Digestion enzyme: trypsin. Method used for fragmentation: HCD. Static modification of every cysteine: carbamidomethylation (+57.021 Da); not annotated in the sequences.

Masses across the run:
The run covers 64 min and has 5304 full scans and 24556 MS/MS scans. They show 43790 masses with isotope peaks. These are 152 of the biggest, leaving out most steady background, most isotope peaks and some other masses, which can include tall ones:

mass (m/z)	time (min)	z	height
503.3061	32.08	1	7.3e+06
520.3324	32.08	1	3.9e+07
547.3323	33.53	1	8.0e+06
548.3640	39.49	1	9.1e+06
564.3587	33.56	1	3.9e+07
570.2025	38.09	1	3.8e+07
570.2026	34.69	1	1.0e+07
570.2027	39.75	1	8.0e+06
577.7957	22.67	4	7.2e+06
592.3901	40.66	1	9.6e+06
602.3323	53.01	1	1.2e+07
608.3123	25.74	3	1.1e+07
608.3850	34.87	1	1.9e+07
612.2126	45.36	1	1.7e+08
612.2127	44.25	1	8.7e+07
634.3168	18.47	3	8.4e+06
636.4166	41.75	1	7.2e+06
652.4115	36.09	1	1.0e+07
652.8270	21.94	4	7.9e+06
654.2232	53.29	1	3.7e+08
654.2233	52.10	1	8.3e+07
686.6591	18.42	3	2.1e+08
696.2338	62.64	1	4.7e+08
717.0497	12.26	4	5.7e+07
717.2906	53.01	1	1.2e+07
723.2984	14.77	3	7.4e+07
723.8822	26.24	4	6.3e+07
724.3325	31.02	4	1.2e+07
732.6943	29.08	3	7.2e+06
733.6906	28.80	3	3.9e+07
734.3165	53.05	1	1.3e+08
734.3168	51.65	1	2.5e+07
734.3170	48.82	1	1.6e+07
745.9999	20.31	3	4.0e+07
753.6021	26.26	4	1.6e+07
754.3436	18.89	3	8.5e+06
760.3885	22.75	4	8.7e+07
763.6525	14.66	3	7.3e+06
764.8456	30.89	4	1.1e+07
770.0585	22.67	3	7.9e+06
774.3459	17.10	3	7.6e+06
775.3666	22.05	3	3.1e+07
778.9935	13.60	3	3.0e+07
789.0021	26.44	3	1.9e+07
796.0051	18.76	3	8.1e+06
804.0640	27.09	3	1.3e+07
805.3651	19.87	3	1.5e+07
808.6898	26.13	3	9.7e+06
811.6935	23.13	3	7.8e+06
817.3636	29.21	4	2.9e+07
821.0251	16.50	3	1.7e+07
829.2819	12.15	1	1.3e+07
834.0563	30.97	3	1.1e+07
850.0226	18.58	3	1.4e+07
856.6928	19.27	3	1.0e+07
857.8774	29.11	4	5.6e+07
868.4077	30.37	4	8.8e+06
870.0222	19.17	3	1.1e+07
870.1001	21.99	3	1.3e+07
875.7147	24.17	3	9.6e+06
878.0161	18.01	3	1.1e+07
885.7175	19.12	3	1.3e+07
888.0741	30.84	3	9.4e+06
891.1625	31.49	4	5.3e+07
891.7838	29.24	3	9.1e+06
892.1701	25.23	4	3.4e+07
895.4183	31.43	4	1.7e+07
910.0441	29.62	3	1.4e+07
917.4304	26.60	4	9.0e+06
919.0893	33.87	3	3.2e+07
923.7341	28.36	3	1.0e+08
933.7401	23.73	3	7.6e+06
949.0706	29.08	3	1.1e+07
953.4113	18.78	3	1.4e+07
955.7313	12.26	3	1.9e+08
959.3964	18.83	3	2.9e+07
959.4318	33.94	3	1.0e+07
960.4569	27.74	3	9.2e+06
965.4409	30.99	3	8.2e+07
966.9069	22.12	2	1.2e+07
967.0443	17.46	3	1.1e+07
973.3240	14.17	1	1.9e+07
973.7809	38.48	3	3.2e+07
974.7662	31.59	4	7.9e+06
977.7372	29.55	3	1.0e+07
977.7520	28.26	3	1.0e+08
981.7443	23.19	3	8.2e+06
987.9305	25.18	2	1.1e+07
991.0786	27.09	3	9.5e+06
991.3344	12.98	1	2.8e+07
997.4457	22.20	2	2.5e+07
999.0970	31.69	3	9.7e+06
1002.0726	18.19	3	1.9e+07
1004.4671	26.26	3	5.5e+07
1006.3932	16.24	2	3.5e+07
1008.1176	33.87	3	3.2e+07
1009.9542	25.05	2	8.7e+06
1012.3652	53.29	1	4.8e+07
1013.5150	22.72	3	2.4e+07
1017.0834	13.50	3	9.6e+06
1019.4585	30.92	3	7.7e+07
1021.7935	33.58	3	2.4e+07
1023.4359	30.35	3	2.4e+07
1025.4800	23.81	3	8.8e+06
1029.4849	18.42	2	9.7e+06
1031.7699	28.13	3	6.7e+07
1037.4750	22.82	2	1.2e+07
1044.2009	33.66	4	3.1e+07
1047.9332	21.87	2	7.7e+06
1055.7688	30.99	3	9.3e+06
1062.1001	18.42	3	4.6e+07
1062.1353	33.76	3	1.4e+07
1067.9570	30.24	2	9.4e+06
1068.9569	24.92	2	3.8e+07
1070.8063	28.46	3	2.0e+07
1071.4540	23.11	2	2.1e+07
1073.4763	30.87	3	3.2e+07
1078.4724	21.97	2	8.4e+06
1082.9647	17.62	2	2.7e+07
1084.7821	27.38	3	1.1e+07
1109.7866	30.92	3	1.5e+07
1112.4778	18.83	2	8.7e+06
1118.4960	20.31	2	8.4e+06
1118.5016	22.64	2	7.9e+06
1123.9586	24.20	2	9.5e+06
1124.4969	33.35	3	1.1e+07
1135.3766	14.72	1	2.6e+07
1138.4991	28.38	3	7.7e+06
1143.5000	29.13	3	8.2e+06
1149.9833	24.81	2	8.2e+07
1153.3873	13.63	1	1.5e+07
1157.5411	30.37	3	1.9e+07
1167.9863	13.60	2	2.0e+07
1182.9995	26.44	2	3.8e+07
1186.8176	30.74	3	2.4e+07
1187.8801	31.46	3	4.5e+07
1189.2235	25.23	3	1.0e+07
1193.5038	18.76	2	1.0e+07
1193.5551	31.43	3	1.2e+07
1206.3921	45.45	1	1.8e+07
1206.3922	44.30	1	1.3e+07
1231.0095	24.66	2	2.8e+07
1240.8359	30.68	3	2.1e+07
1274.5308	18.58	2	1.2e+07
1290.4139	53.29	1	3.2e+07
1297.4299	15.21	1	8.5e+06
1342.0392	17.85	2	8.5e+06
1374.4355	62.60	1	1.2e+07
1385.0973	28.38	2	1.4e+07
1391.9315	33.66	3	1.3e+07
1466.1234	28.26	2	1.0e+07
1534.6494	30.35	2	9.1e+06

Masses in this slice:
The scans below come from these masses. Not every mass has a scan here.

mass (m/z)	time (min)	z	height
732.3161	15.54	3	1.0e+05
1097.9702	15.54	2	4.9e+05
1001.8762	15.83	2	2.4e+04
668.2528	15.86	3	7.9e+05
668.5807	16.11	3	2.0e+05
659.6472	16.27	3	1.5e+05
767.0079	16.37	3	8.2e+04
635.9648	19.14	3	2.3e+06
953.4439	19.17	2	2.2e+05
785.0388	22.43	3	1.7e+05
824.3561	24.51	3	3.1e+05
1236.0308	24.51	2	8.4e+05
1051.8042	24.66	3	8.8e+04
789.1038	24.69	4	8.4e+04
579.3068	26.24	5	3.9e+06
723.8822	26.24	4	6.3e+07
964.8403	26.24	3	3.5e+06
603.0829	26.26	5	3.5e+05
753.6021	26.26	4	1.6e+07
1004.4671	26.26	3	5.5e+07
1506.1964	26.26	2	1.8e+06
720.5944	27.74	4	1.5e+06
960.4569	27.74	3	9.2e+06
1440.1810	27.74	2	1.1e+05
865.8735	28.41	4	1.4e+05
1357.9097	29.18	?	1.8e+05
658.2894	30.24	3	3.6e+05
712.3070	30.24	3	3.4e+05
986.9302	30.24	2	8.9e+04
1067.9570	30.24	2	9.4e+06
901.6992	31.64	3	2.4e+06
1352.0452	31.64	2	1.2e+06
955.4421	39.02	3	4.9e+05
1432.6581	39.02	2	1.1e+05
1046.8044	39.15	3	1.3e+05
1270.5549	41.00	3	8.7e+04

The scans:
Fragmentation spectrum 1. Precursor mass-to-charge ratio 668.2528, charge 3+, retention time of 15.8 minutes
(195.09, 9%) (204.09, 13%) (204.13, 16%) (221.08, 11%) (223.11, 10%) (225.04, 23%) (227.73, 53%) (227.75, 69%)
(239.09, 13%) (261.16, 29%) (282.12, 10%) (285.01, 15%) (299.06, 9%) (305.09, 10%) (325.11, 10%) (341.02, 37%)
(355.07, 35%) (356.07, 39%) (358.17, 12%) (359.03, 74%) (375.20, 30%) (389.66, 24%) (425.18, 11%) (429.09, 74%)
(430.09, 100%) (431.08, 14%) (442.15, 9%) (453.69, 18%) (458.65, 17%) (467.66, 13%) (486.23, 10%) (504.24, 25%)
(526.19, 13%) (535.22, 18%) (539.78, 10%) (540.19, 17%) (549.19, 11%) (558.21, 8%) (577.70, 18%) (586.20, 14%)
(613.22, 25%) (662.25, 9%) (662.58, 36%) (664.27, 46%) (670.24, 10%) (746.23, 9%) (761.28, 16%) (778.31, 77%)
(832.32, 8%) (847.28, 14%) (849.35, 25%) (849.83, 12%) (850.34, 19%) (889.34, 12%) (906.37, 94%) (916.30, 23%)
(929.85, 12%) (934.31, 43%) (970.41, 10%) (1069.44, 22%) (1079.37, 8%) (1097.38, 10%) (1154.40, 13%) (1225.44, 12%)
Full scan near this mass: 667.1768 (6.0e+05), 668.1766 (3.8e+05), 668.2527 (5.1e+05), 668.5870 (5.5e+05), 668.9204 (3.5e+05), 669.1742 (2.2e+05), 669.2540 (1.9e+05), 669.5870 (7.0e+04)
Best match: SGCSGHCTSYGANCENGGK
ID confidence: 99%
Competing matches: none
Explained peaks:
ion	m/z
y2	204.13
y3	261.16
y4	375.20
y5	504.24
y6	664.27
y7	778.31
y7²⁺	389.66
y8	849.35
y8²⁺	425.18
y9	906.37
y9²⁺	453.69
y10	1069.44
y10²⁺	535.22
y16²⁺	849.83
y17²⁺	929.85
b3	305.09
b6	586.20
b7	746.23
b8	847.28
b9	934.31
b9²⁺	467.66
b10	1097.38
b10²⁺	549.19
b11	1154.40
b11²⁺	577.70
b12	1225.44
b12²⁺	613.22
b13²⁺	670.24
y4-NH3	358.17
y5-H2O	486.23
y7-NH3	761.28
y8-NH3	832.32
y9-NH3	889.34
b9-H2O	916.30
b9-H2O²⁺	458.65
b10-H2O	1079.37
b10-H2O²⁺	540.19
a6	558.21
prec-H2O³⁺	662.25
prec-NH3³⁺	662.58
internal GH	195.09
internal SGH	282.12
internal CSGH	442.15
y16²⁺ M+1	850.34

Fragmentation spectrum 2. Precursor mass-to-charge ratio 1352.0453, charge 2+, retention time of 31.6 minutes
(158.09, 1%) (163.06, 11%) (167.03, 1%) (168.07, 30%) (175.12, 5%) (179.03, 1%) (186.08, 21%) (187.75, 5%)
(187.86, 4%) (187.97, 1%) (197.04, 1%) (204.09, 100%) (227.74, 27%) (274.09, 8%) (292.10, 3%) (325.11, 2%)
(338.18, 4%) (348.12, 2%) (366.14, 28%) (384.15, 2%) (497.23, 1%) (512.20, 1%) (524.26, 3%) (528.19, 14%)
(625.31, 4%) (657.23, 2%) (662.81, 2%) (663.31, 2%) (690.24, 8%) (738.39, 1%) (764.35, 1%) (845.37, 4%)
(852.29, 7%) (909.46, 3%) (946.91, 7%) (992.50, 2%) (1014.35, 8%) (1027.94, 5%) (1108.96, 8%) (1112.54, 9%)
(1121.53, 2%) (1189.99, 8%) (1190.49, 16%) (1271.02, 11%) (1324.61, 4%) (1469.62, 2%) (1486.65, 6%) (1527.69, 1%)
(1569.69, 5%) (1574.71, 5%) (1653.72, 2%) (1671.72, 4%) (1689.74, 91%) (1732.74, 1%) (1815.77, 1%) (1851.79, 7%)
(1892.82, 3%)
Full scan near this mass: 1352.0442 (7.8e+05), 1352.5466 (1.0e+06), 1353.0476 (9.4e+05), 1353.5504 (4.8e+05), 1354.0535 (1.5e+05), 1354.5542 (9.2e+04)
Best match: DSYPDGNITWYR, glycosylated (about 1216 Da of glycan, composition uncertain)
ID confidence: 90%
Competing matches: none
Explained peaks:
ion	m/z
y1	175.12
y2	338.18
y3	524.26
y4	625.31
y5	738.39
y7	909.46
y9	1121.53
y1-NH3	158.09
b3-H2O	348.12
HexNAc-2H2O	168.07
HexNAc-H2O	186.08
HexNAc	204.09
HexHexNAc	366.14
Hex2HexNAc	528.19
Y1²⁺	845.37
Y2²⁺	946.91
Y3²⁺	1027.94
Y4²⁺	1108.96
Y5²⁺	1189.99
Y0	1486.65
Y1	1689.74
Y2	1892.82
internal PDGN	384.15
internal PDGNI	497.23
Y5²⁺ M+1	1190.49

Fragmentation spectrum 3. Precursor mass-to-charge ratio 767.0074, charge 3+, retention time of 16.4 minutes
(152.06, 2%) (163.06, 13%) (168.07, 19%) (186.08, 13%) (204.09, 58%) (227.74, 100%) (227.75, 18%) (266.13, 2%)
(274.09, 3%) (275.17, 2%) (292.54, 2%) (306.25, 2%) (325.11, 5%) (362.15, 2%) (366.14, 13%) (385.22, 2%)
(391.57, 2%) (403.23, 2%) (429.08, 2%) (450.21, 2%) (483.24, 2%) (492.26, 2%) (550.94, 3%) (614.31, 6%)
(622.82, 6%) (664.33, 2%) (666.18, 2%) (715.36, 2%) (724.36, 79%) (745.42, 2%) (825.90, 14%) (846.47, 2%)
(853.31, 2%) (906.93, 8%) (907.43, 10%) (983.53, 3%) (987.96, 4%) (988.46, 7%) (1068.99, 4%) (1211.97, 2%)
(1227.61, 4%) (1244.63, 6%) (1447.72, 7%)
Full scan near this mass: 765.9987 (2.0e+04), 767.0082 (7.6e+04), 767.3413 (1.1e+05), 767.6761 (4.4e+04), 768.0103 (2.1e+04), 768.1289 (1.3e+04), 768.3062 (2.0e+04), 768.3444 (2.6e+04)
Best match: FN(+1054.37)HTQTIQQK
ID confidence: 90%
Competing matches: none
Explained peaks:
ion	m/z
y2	275.17
y3	403.23
y6	745.42
y7	846.47
y8	983.53
y8²⁺	492.26
y3-H2O	385.22
HexNAc-2H2O	168.07
HexNAc-H2O	186.08
HexNAc	204.09
HexHexNAc	366.14
Y1³⁺	483.24
Y2³⁺	550.94
Y0²⁺	622.82
Y1²⁺	724.36
Y2²⁺	825.90
Y3²⁺	906.93
Y4²⁺	987.96
Y5²⁺	1068.99
Y0	1244.63
Y1	1447.72
Y3²⁺ M+1	907.43
Y4²⁺ M+1	988.46

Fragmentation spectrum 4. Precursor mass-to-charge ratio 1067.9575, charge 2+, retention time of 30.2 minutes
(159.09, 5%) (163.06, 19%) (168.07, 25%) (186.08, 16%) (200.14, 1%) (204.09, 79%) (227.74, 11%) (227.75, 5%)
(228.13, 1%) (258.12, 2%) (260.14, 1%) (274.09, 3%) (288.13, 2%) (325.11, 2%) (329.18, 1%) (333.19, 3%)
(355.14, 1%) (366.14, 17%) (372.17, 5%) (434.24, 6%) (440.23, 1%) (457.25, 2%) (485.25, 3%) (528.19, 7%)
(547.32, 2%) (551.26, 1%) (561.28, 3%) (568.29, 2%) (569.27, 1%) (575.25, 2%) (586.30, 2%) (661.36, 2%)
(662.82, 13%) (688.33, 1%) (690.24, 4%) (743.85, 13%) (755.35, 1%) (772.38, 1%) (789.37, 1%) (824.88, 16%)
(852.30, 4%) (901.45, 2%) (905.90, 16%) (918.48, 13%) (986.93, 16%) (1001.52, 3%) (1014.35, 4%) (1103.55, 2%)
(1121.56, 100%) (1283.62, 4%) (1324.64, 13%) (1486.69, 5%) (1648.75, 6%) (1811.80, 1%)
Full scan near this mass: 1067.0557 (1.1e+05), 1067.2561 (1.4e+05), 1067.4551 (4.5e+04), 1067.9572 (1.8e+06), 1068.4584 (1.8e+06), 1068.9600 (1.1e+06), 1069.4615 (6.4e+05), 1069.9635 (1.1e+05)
Best match: WAN(+1216.42)ITWK
ID confidence: 90%
Competing matches: none
Explained peaks:
ion	m/z
y2	333.19
y3	434.24
y4	547.32
y5	661.36
b2	258.12
b3	372.17
b4	485.25
b5	586.30
b6	772.38
b3-NH3	355.14
b5-H2O	568.29
b5-NH3	569.27
b6-NH3	755.35
a4	457.25
HexNAc-2H2O	168.07
HexNAc-H2O	186.08
HexNAc	204.09
HexHexNAc	366.14
Hex2HexNAc	528.19
Y1²⁺	561.28
Y2²⁺	662.82
Y3²⁺	743.85
Y4²⁺	824.88
Y5²⁺	905.90
Y0	918.48
Y1	1121.56
Y2	1324.64
Y3	1486.69
Y4	1648.75
internal NI-CO	200.14
internal NI	228.13
internal TW-CO	260.14
internal TW	288.13
internal NIT	329.18
immonium W	159.09

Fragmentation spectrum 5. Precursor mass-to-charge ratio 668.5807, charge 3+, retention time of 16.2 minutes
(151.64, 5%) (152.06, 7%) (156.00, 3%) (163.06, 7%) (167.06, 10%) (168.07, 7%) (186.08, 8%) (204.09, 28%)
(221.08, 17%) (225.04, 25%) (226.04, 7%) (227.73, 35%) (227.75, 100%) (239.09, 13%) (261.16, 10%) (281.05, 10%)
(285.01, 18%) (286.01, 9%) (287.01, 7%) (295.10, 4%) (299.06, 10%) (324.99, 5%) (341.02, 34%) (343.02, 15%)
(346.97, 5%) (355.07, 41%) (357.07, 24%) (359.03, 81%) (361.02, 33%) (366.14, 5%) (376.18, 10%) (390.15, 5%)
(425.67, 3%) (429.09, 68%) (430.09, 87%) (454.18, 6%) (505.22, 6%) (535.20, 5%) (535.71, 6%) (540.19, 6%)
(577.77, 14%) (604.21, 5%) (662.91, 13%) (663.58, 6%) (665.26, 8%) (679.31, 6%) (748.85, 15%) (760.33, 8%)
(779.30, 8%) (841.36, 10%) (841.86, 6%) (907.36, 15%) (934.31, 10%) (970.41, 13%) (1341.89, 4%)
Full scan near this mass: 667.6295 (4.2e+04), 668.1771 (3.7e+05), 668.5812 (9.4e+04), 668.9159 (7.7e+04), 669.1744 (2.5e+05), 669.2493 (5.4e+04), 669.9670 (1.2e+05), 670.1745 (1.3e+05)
Compared with scan 1, the neutral mass is about 0.98 Da heavier. The peaks in common include scan 1's b9 and y3. Moved by the same mass, divided by the ion's charge: scan 1's y4 to 376.18, y5 to 505.22, y6 to 665.26, y7 to 779.30, y7²⁺ to 390.15.
Best match: SGCSGHCTSYGANCEN(+0.98)GGK
ID confidence: 90%
Competing matches: none
Explained peaks:
ion	m/z
y3	261.16
y4	376.18
y5	505.22
y6	665.26
y7	779.30
y7²⁺	390.15
y8²⁺	425.67
y9	907.36
y9²⁺	454.18
y10²⁺	535.71
b9	934.31
b10-H2O²⁺	540.19
b12-H2O²⁺	604.21
prec-NH3³⁺	662.91

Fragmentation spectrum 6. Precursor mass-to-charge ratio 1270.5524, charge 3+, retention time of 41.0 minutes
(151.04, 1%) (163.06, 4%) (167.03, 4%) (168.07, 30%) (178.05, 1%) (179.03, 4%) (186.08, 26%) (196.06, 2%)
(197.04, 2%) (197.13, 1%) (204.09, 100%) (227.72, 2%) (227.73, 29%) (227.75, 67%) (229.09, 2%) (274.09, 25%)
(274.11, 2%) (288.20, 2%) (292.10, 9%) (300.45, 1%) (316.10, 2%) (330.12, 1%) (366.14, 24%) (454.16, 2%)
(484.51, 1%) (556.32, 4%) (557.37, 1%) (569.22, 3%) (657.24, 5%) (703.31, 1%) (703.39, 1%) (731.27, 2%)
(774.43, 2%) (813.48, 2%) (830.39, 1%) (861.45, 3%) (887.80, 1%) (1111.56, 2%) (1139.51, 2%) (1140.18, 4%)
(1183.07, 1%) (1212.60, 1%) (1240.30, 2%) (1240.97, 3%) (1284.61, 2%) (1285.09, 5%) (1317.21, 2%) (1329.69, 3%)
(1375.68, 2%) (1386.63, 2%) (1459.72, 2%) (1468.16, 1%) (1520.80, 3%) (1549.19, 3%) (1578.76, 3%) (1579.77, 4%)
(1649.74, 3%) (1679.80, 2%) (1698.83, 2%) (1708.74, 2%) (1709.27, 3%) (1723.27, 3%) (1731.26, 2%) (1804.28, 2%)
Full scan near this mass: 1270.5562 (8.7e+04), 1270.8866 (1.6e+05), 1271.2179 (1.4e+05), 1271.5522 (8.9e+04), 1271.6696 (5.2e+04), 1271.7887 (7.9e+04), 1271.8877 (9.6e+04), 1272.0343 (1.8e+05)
Best match: NNMEITWTPMNATSAFGPNLR carrying about 1445 Da of N-glycan of unsettled composition
ID confidence: 90%
Competing matches: none
Explained peaks:
ion	m/z
y2	288.20
y5	556.32
y6	703.39
y7	774.43
y8	861.45
y13	1375.68
b2	229.09
b6	703.31
y14-NH3	1459.72
HexNAc-2H2O	168.07
HexNAc-H2O	186.08
HexNAc	204.09
HexHexNAc	366.14
Y0²⁺	1183.07
Y1²⁺	1284.61

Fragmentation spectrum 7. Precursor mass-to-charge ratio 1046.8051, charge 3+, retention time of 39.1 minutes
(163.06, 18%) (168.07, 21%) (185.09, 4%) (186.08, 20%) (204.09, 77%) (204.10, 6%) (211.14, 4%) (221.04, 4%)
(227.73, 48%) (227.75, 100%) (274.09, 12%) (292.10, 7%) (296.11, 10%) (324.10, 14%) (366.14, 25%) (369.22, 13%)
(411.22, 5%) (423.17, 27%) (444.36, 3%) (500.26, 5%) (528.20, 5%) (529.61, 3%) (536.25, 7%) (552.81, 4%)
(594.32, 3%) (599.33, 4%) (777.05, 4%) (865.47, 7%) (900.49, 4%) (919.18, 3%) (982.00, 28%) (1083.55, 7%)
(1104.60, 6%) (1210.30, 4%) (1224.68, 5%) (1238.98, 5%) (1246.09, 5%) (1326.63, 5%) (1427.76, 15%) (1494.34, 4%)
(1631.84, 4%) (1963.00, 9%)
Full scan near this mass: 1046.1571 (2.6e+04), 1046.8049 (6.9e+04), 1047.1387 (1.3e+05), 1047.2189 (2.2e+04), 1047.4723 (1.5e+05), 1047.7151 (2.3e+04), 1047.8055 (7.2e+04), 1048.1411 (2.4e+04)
Best match: CYVIPLNTSIVMPPR plus an N-glycan near 1378 Da; its composition is open
ID confidence: 90%
Competing matches: none
Explained peaks:
ion	m/z
y3	369.22
y4	500.26
y5	599.33
y8	900.49
y11	1224.68
b2	324.10
b3	423.17
b4	536.25
a2	296.11
HexNAc-2H2O	168.07
HexNAc-H2O	186.08
HexNAc	204.09
HexHexNAc	366.14
Hex2HexNAc	528.20
Y1²⁺	982.00
Y2²⁺	1083.55
Y5²⁺	1326.63
Y1	1963.00
internal IP	211.14

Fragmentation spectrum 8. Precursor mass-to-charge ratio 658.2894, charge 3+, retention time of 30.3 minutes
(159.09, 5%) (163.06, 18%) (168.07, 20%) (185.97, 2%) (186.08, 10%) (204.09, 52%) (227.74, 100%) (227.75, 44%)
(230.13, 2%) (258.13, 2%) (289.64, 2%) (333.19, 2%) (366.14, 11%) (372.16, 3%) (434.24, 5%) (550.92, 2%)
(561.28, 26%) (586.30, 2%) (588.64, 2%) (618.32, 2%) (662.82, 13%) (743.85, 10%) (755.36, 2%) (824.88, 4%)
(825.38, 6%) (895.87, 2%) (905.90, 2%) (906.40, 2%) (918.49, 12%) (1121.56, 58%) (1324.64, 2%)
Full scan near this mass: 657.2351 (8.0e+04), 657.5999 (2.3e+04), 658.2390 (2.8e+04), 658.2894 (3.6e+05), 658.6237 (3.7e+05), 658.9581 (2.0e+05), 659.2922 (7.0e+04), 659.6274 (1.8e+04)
Best match: WAN(+1054.37)ITWK
ID confidence: 90%
Competing matches: none
Explained peaks:
ion	m/z
y2	333.19
y3	434.24
b2	258.13
b3	372.16
b5	586.30
a2	230.13
HexNAc-2H2O	168.07
HexNAc-H2O	186.08
HexNAc	204.09
HexHexNAc	366.14
Y1²⁺	561.28
Y2²⁺	662.82
Y3²⁺	743.85
Y4²⁺	824.88
Y5²⁺	905.90
Y0	918.49
Y1	1121.56
Y2	1324.64
immonium W	159.09
Y4²⁺ M+1	825.38
Y5²⁺ M+1	906.40

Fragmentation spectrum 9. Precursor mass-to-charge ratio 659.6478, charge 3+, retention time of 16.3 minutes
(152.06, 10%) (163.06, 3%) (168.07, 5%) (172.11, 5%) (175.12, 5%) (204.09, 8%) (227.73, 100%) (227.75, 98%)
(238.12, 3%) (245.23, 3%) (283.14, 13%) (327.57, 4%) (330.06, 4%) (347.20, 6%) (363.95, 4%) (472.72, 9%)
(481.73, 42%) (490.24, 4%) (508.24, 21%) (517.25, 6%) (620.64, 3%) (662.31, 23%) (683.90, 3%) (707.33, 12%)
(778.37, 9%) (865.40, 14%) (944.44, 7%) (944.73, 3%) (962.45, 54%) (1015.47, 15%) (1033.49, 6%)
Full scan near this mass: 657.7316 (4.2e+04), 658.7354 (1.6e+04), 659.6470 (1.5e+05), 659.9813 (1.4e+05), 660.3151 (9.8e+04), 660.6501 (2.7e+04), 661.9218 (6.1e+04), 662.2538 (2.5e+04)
Best match: SSKGSSQPGQAPSAGTSDTAR
ID confidence: 90%
Competing matches: none
Explained peaks:
ion	m/z
y1	175.12
y3	347.20
y7	707.33
y8	778.37
y9	865.40
y10	962.45
y10²⁺	481.73
y11	1033.49
y11²⁺	517.25
b7	662.31
b10	944.44
b10²⁺	472.72
b11	1015.47
b11²⁺	508.24
internal QPG	283.14

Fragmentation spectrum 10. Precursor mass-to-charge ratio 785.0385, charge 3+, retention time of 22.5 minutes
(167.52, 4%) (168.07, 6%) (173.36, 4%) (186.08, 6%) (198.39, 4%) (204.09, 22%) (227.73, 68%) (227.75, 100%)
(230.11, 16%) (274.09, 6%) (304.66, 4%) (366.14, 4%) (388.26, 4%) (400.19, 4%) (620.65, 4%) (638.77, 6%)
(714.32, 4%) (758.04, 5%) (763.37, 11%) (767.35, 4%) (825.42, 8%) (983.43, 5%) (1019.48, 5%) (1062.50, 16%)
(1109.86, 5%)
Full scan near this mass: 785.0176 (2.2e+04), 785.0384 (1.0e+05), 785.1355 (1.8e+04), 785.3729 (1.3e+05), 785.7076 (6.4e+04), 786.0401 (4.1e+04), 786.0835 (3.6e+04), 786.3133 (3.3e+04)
Best match: TQSSGQDGRPQEELHAEDLQK
ID confidence: 60%
Competing matches: none
Explained peaks:
ion	m/z
y3	388.26
y14²⁺	825.42
y19²⁺	1062.50
b2	230.11
b18²⁺	983.43

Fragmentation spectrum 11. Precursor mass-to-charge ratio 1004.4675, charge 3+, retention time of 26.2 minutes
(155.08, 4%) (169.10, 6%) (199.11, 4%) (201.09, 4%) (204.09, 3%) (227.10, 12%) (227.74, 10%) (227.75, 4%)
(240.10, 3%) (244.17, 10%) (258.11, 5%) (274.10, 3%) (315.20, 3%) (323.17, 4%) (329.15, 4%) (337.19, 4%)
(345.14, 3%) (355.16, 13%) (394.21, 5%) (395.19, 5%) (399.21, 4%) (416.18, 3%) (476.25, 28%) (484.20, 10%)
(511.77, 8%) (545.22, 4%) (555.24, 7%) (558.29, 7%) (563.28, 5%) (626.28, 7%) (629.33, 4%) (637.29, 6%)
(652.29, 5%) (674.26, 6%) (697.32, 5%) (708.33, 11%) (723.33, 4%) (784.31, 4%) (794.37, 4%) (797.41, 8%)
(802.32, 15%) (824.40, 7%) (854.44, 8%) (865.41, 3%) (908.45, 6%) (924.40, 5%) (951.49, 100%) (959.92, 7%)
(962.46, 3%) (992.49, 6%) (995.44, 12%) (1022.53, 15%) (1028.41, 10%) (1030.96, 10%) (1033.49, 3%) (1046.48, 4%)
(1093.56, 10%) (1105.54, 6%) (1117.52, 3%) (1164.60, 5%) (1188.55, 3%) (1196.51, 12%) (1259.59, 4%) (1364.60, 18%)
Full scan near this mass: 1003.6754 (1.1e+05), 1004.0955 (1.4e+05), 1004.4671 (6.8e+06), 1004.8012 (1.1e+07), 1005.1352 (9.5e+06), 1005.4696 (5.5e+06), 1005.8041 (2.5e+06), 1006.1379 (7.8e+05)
Best match: SEGAAEEQPEPAPAPEQEAAAPGPAAGGEAPK
ID confidence: 99%
Competing matches: none
Explained peaks:
ion	m/z
y2	244.17
y3	315.20
y6	558.29
y7	629.33
y9	797.41
y9²⁺	399.21
y10	854.44
y11	951.49
y11²⁺	476.25
y12	1022.53
y12²⁺	511.77
y13	1093.56
y14	1164.60
y18²⁺	824.40
y20²⁺	908.45
y22²⁺	992.49
y24²⁺	1105.54
b3	274.10
b4	345.14
b5	416.18
b6	545.22
b7	674.26
b8	802.32
b10	1028.41
b12	1196.51
b14	1364.60
b8-H2O	784.31
internal PG	155.08
internal PA	169.10
internal PE-CO	199.11
internal AE	201.09
internal PE	227.10
internal EQ-H2O	240.10
internal EQ	258.11
internal APGP	323.17
internal QEA	329.15
internal PAPA	337.19
internal EQP	355.16
internal PGPAA	394.21
internal PEPA	395.19
internal EEQP	484.20
internal PEQEA	555.24
internal PEPAPA	563.28
internal PEQEAA	626.28
internal PAPEQE	652.29

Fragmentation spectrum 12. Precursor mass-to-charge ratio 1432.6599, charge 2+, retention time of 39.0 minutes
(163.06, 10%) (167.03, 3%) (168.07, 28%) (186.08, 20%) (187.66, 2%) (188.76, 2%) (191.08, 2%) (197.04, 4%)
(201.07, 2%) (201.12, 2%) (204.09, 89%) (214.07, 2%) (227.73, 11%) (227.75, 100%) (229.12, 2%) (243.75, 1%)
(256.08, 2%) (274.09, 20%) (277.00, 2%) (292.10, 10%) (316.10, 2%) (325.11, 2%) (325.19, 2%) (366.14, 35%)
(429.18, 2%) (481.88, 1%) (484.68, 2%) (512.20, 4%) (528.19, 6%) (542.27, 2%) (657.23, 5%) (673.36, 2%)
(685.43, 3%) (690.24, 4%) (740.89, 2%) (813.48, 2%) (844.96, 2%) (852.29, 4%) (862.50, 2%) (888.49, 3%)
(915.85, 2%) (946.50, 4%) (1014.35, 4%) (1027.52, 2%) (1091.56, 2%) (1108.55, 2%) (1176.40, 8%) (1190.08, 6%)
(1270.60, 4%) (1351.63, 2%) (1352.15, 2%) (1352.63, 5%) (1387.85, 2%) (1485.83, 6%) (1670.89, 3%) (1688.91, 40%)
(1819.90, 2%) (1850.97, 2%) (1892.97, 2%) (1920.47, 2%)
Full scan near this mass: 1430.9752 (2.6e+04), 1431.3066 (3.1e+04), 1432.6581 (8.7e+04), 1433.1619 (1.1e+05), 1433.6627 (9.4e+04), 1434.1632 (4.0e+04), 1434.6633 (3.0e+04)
Best match: EVMSLLQPLNITK with an N-glycan of about 1378 Da, composition not settled
ID confidence: 90%
Competing matches: none
Explained peaks:
ion	m/z
y6	685.43
y7	813.48
b2	229.12
b6	673.36
b4-H2O	429.18
b5-H2O	542.27
b10-NH3	1108.55
a2	201.12
HexNAc-2H2O	168.07
HexNAc-H2O	186.08
HexNAc	204.09
HexHexNAc	366.14
Hex2HexNAc	528.19
Y1²⁺	844.96
Y2²⁺	946.50
Y3²⁺	1027.52
Y0	1485.83
Y1	1688.91
internal PLN	325.19

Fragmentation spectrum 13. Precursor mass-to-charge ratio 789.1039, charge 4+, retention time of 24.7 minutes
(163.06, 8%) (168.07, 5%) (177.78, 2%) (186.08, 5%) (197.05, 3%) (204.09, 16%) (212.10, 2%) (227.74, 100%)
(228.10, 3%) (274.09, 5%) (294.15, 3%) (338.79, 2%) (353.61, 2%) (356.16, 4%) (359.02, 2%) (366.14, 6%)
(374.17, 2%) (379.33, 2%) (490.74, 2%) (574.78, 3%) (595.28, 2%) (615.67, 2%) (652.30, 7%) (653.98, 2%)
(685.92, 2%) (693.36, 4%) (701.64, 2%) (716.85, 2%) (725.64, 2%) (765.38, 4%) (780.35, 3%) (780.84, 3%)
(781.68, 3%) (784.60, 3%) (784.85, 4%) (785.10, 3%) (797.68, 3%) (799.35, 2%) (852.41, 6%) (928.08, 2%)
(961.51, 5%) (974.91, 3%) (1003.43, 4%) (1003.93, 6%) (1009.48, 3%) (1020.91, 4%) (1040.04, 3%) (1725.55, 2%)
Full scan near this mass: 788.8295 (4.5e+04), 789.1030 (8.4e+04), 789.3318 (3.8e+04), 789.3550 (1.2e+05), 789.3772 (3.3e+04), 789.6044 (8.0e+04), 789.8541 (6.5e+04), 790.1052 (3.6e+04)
Best match: SGTQPSSCSSEVSKPDGAGEGPAQSLTEQM(+15.99)K
ID confidence: 90%
Competing matches: none
Explained peaks:
ion	m/z
y2	294.15
y5	652.30
y6	765.38
y7	852.41
y8²⁺	490.74
y10²⁺	574.78
b4	374.17
b20²⁺	974.91
b21²⁺	1003.43
b3-H2O	228.10
b4-H2O	356.16
prec-H2O⁴⁺	784.60
prec-NH3⁴⁺	784.85
prec-NH3⁴⁺ M+1	785.10
b21²⁺ M+1	1003.93

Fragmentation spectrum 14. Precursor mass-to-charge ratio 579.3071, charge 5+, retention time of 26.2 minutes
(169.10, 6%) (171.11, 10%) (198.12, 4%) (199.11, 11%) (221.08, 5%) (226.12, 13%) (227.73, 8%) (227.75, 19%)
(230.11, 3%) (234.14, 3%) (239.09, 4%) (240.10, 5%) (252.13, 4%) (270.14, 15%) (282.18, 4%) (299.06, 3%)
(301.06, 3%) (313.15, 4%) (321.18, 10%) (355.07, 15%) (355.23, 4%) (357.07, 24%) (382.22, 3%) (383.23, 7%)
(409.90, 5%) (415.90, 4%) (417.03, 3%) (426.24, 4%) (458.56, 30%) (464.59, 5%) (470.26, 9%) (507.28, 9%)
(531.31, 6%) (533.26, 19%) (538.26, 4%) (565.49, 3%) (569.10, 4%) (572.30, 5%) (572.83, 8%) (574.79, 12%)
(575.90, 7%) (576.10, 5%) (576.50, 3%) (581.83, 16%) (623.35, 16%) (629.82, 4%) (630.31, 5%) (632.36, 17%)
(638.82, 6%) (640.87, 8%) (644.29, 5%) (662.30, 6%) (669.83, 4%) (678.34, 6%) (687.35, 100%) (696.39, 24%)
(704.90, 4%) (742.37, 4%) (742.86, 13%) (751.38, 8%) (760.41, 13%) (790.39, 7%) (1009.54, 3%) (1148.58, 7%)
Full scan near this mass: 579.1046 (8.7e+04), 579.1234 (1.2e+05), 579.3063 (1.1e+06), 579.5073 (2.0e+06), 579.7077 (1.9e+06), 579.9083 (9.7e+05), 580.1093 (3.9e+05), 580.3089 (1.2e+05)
Best match: TPALSPQRPLTTQQPQSGTLKEPDSSK
ID confidence: 99%
Competing matches: none
Explained peaks:
ion	m/z
y2	234.14
y3	321.18
y5	533.26
y6	662.30
y7	790.39
y11	1148.58
y11²⁺	574.79
y12²⁺	638.82
y13²⁺	687.35
y13³⁺	458.56
y14²⁺	751.38
b2	199.11
b3	270.14
b4	383.23
b5	470.26
b8²⁺	426.24
b10²⁺	531.31
b11²⁺	581.83
b12²⁺	632.36
b13²⁺	696.39
b14²⁺	760.41
y6-H2O	644.29
y12-H2O²⁺	629.82
y12-NH3²⁺	630.31
y14-H2O²⁺	742.37
y14-NH3²⁺	742.86
b3-H2O	252.13
b7-NH3	678.34
b11-H2O²⁺	572.83
b12-H2O²⁺	623.35
a2	171.11
a4	355.23
prec-NH3⁵⁺	575.90
internal PA	169.10
internal PQ-CO	198.12
internal PQ	226.12
internal TQ	230.11
internal PAL	282.18
internal SPQ	313.15
internal PQR	382.22
prec-NH3⁵⁺ M+1	576.10

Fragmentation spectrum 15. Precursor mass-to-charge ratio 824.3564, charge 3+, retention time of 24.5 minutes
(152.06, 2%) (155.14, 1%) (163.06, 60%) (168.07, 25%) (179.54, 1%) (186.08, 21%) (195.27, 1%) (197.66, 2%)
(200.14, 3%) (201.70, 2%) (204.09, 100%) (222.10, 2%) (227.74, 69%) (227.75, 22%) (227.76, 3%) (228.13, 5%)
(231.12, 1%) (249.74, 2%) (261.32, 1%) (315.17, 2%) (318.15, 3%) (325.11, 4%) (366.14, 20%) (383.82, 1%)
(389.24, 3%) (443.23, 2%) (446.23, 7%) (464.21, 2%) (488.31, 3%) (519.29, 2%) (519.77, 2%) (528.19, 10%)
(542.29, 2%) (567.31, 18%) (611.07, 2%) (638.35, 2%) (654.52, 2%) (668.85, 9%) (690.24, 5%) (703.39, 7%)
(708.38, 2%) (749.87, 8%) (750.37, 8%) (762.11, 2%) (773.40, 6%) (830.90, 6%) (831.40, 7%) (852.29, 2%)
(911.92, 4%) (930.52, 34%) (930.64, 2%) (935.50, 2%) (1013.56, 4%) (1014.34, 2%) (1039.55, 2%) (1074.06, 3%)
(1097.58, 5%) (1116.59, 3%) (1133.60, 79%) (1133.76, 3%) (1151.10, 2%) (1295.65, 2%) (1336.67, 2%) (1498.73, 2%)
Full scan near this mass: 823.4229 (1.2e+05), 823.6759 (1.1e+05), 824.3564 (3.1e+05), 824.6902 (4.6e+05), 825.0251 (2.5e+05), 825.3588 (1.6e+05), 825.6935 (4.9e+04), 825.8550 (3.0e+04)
Best match: N(+1540.53)ISQVLEK
ID confidence: 90%
Competing matches: none
Explained peaks:
ion	m/z
y3	389.24
y4	488.31
y6	703.39
b2	228.13
b3	315.17
b4	443.23
b5	542.29
b6-NH3	638.35
a2	200.14
HexNAc-2H2O	168.07
HexNAc-H2O	186.08
HexNAc	204.09
HexHexNAc	366.14
Y2³⁺	446.23
Hex2HexNAc	528.19
Y1²⁺	567.31
Y2²⁺	668.85
Y3²⁺	749.87
Y4²⁺	830.90
Y5²⁺	911.92
Y0	930.52
Y1	1133.60
Y2	1336.67
Y3	1498.73
Y3²⁺ M+1	750.37
Y4²⁺ M+1	831.40

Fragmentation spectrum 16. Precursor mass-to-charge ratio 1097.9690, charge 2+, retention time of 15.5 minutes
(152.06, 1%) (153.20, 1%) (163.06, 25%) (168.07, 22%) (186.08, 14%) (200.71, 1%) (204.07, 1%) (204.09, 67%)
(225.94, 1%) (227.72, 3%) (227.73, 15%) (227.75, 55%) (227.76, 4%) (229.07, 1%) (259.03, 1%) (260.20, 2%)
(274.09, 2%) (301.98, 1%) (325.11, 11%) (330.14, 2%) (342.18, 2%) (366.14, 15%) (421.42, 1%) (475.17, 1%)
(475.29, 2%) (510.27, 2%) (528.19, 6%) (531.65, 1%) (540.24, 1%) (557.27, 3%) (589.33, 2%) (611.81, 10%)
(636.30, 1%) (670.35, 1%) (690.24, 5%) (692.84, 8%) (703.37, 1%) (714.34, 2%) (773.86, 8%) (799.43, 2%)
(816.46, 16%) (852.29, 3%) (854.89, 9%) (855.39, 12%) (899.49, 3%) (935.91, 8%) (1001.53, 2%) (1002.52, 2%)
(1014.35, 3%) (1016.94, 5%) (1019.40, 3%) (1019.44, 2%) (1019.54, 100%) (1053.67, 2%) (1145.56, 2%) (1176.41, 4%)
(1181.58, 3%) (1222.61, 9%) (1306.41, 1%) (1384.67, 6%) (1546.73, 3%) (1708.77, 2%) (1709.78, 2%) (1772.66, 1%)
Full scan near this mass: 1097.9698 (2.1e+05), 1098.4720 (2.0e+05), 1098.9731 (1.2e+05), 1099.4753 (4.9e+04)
Best match: LN(+1378.48)NSQIK
ID confidence: 90%
Competing matches: none
Explained peaks:
ion	m/z
y2	260.20
y4	475.29
y5	589.33
y6	703.37
b3	342.18
b5	557.27
b6	670.35
b5-NH3	540.24
HexNAc-2H2O	168.07
HexNAc-H2O	186.08
HexNAc	204.09
HexHexNAc	366.14
Y1²⁺	510.27
Hex2HexNAc	528.19
Y2²⁺	611.81
Y3²⁺	692.84
Y4²⁺	773.86
Y0	816.46
Y5²⁺	854.89
Y1	1019.54
Y2	1222.61
Y3	1384.67
Y4	1546.73
Y5	1708.77
internal NSQ	330.14
Y5²⁺ M+1	855.39
Y5 M+1	1709.78

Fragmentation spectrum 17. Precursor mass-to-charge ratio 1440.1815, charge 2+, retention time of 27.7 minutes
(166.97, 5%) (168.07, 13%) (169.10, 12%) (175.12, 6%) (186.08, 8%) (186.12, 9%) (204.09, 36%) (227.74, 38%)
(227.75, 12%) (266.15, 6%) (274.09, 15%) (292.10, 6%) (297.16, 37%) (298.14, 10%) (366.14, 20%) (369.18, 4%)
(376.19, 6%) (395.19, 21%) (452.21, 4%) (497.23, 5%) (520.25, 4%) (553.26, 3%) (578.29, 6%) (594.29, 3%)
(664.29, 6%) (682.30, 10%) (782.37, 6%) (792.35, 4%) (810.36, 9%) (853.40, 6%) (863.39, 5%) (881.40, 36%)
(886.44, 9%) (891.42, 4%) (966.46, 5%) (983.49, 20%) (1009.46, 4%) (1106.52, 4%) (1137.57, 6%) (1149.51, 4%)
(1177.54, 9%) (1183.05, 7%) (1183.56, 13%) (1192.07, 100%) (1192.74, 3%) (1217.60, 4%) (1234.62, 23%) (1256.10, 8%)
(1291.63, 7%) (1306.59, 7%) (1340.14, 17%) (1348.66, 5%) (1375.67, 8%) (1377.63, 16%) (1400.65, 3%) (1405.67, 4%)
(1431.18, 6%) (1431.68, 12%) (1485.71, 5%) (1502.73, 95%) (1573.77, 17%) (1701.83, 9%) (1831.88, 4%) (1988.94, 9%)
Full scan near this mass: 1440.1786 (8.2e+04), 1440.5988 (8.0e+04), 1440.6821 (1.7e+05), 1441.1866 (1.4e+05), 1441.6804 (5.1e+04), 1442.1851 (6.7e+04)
Best match: (+42.01)-SAPAQPPAEGTEGAAPGGGPPGPPPNTTSNR
ID confidence: 99%
Competing matches: none
Explained peaks:
ion	m/z
y1	175.12
y3	376.19
y5	578.29
y8	886.44
y9	983.49
y11	1137.57
y12	1234.62
y13	1291.63
y14	1348.66
y16	1502.73
y17	1573.77
y19	1701.83
y21²⁺	966.46
y22	1988.94
y26²⁺	1192.07
y27²⁺	1256.10
y29²⁺	1340.14
y30²⁺	1375.67
b3	298.14
b4	369.18
b5	497.23
b6	594.29
b9	891.42
b14	1306.59
b15	1377.63
y12-NH3	1217.60
y16-NH3	1485.71
y26-H2O²⁺	1183.05
y26-NH3²⁺	1183.56
prec-H2O²⁺	1431.18
internal AP	169.10
internal PPA	266.15
internal PAQ	297.16
internal PPAE	395.19
internal PPAEG	452.21
internal PPAEGT	553.26
prec-H2O²⁺ M+1	1431.68

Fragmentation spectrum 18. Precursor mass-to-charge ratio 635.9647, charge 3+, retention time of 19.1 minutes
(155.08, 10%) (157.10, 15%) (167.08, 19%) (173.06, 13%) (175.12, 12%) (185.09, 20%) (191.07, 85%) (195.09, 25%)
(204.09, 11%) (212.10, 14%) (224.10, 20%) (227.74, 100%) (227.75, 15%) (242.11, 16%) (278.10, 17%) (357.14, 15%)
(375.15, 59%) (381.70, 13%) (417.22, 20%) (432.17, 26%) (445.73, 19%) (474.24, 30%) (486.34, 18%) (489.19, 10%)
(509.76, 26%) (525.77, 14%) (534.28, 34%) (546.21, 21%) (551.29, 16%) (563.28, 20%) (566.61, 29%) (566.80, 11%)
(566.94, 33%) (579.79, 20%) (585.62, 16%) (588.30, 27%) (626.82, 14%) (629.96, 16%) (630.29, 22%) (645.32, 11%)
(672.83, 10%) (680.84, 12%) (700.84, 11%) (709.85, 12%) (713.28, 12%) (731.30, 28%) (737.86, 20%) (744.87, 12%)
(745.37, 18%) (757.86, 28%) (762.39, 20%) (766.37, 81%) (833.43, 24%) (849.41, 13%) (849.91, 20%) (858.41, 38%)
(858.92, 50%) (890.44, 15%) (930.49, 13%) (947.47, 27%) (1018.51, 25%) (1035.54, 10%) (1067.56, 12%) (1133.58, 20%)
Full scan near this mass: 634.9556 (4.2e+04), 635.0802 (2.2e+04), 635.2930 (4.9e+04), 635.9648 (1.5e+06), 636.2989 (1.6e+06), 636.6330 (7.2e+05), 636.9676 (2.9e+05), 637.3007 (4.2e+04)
Best match: KGPGPGGPGGAGGAR(+0.98)GGAGGGPSGD
ID confidence: 90%
Competing matches: none
Explained peaks:
ion	m/z
y2	191.07
y3	278.10
y4	375.15
y5	432.17
y6	489.19
y7	546.21
y10	731.30
b7	551.29
b10	762.39
b10²⁺	381.70
b11	833.43
b11²⁺	417.22
b12	890.44
b12²⁺	445.73
b13	947.47
b13²⁺	474.24
b14	1018.51
b14²⁺	509.76
b15²⁺	588.30
b17²⁺	645.32
b18²⁺	680.84
b20²⁺	737.86
b21²⁺	766.37
b23²⁺	858.41
y2-H2O	173.06
y4-H2O	357.14
y10-H2O	713.28
b15-NH3²⁺	579.79
b19-NH3²⁺	700.84
b21-NH3²⁺	757.86
b23-H2O²⁺	849.41
b23-NH3²⁺	849.91
prec-H2O³⁺	629.96
prec-NH3³⁺	630.29
internal GP	155.08
internal PS-CO	157.10
internal PS-H2O	167.08
internal PS	185.09
internal GPG	212.10
internal GPS-H2O	224.10
internal GPS	242.11
b23²⁺ M+1	858.92

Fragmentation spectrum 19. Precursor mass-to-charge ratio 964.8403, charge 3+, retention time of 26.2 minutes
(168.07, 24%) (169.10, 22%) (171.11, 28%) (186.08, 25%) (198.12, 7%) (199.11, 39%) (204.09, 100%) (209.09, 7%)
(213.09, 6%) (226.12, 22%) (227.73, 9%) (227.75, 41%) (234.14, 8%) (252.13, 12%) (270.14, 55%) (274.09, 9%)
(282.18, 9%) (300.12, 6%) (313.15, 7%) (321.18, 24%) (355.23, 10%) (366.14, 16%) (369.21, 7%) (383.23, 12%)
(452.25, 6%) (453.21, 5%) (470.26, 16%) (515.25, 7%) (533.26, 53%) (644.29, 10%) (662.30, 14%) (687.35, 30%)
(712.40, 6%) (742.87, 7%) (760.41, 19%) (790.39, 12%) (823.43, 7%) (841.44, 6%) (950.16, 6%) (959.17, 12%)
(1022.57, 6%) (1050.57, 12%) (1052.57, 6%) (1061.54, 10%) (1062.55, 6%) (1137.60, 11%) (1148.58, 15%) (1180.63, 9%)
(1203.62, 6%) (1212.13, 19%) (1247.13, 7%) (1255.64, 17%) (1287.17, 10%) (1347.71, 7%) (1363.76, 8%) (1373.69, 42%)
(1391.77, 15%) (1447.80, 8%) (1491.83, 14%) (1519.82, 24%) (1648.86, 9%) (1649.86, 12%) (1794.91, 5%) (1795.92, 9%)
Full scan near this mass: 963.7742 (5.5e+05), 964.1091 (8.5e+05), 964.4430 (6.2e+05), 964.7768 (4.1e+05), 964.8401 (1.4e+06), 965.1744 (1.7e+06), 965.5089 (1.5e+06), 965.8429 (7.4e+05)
The same neutral mass as scan 14, at another charge and at about the same time. The peaks in common include scan 14's b14²⁺, y2, y3, y5, y6, y7, y11 and y13²⁺.
Best match: TPALSPQRPLTTQQPQSGTLKEPDSSK
ID confidence: 99%
Competing matches: none
Explained peaks:
ion	m/z
y2	234.14
y3	321.18
y5	533.26
y6	662.30
y7	790.39
y10	1061.54
y11	1148.58
y13	1373.69
y13²⁺	687.35
y22²⁺	1212.13
y23²⁺	1255.64
y25²⁺	1347.71
b2	199.11
b3	270.14
b4	383.23
b5	470.26
b13	1391.77
b14	1519.82
b14²⁺	760.41
b22²⁺	1180.63
y5-H2O	515.25
y6-H2O	644.29
y14-NH3²⁺	742.87
y22-NH3²⁺	1203.62
y23-NH3²⁺	1247.13
b3-H2O	252.13
a2	171.11
a4	355.23
a14	1491.83
prec-NH3³⁺	959.17
internal PA	169.10
internal PQ-CO	198.12
internal PD	213.09
internal PQ	226.12
internal PAL	282.18
internal PDS	300.12
internal SPQ	313.15
internal PALS	369.21

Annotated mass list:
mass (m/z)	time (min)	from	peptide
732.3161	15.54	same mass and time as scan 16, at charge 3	LN(+1378.48)NSQIK
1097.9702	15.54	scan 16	LN(+1378.48)NSQIK
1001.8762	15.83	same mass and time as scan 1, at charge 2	SGCSGHCTSYGANCENGGK
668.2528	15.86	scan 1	SGCSGHCTSYGANCENGGK
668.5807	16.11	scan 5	SGCSGHCTSYGANCEN(+0.98)GGK
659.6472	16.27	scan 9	SSKGSSQPGQAPSAGTSDTAR
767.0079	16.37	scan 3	FN(+1054.37)HTQTIQQK
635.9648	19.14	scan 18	KGPGPGGPGGAGGAR(+0.98)GGAGGGPSGD
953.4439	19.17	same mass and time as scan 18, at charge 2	KGPGPGGPGGAGGAR(+0.98)GGAGGGPSGD
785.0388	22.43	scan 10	TQSSGQDGRPQEELHAEDLQK (uncertain)
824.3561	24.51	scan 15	N(+1540.53)ISQVLEK
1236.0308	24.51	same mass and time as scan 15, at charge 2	N(+1540.53)ISQVLEK
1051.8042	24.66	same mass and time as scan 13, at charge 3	SGTQPSSCSSEVSKPDGAGEGPAQSLTEQM(+15.99)K
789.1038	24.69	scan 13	SGTQPSSCSSEVSKPDGAGEGPAQSLTEQM(+15.99)K
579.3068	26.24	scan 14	TPALSPQRPLTTQQPQSGTLKEPDSSK
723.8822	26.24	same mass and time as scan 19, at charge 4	TPALSPQRPLTTQQPQSGTLKEPDSSK
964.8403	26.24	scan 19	TPALSPQRPLTTQQPQSGTLKEPDSSK
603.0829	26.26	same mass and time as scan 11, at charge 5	SEGAAEEQPEPAPAPEQEAAAPGPAAGGEAPK
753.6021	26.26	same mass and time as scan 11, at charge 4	SEGAAEEQPEPAPAPEQEAAAPGPAAGGEAPK
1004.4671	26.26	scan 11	SEGAAEEQPEPAPAPEQEAAAPGPAAGGEAPK
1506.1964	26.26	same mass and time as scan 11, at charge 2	SEGAAEEQPEPAPAPEQEAAAPGPAAGGEAPK
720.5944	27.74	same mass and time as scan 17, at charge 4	(+42.01)-SAPAQPPAEGTEGAAPGGGPPGPPPNTTSNR
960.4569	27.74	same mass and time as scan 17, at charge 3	(+42.01)-SAPAQPPAEGTEGAAPGGGPPGPPPNTTSNR
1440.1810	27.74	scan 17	(+42.01)-SAPAQPPAEGTEGAAPGGGPPGPPPNTTSNR
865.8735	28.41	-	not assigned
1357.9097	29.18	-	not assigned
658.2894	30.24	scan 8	WAN(+1054.37)ITWK
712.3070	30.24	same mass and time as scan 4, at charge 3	WAN(+1216.42)ITWK
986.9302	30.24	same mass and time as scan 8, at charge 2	WAN(+1054.37)ITWK
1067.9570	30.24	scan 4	WAN(+1216.42)ITWK
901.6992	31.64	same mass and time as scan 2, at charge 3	DSYPDGNITWYR plus an N-glycan near 1216 Da; its composition is open
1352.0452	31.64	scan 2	DSYPDGNITWYR plus an N-glycan near 1216 Da; its composition is open
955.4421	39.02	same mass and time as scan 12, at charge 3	EVMSLLQPLNITK plus an N-glycan near 1378 Da; its composition is open
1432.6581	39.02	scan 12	EVMSLLQPLNITK carrying about 1378 Da of N-glycan of unsettled composition
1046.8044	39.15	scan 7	CYVIPLNTSIVMPPR with an N-glycan of about 1378 Da, composition not settled
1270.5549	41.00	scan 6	NNMEITWTPMNATSAFGPNLR carrying about 1445 Da of N-glycan of unsettled composition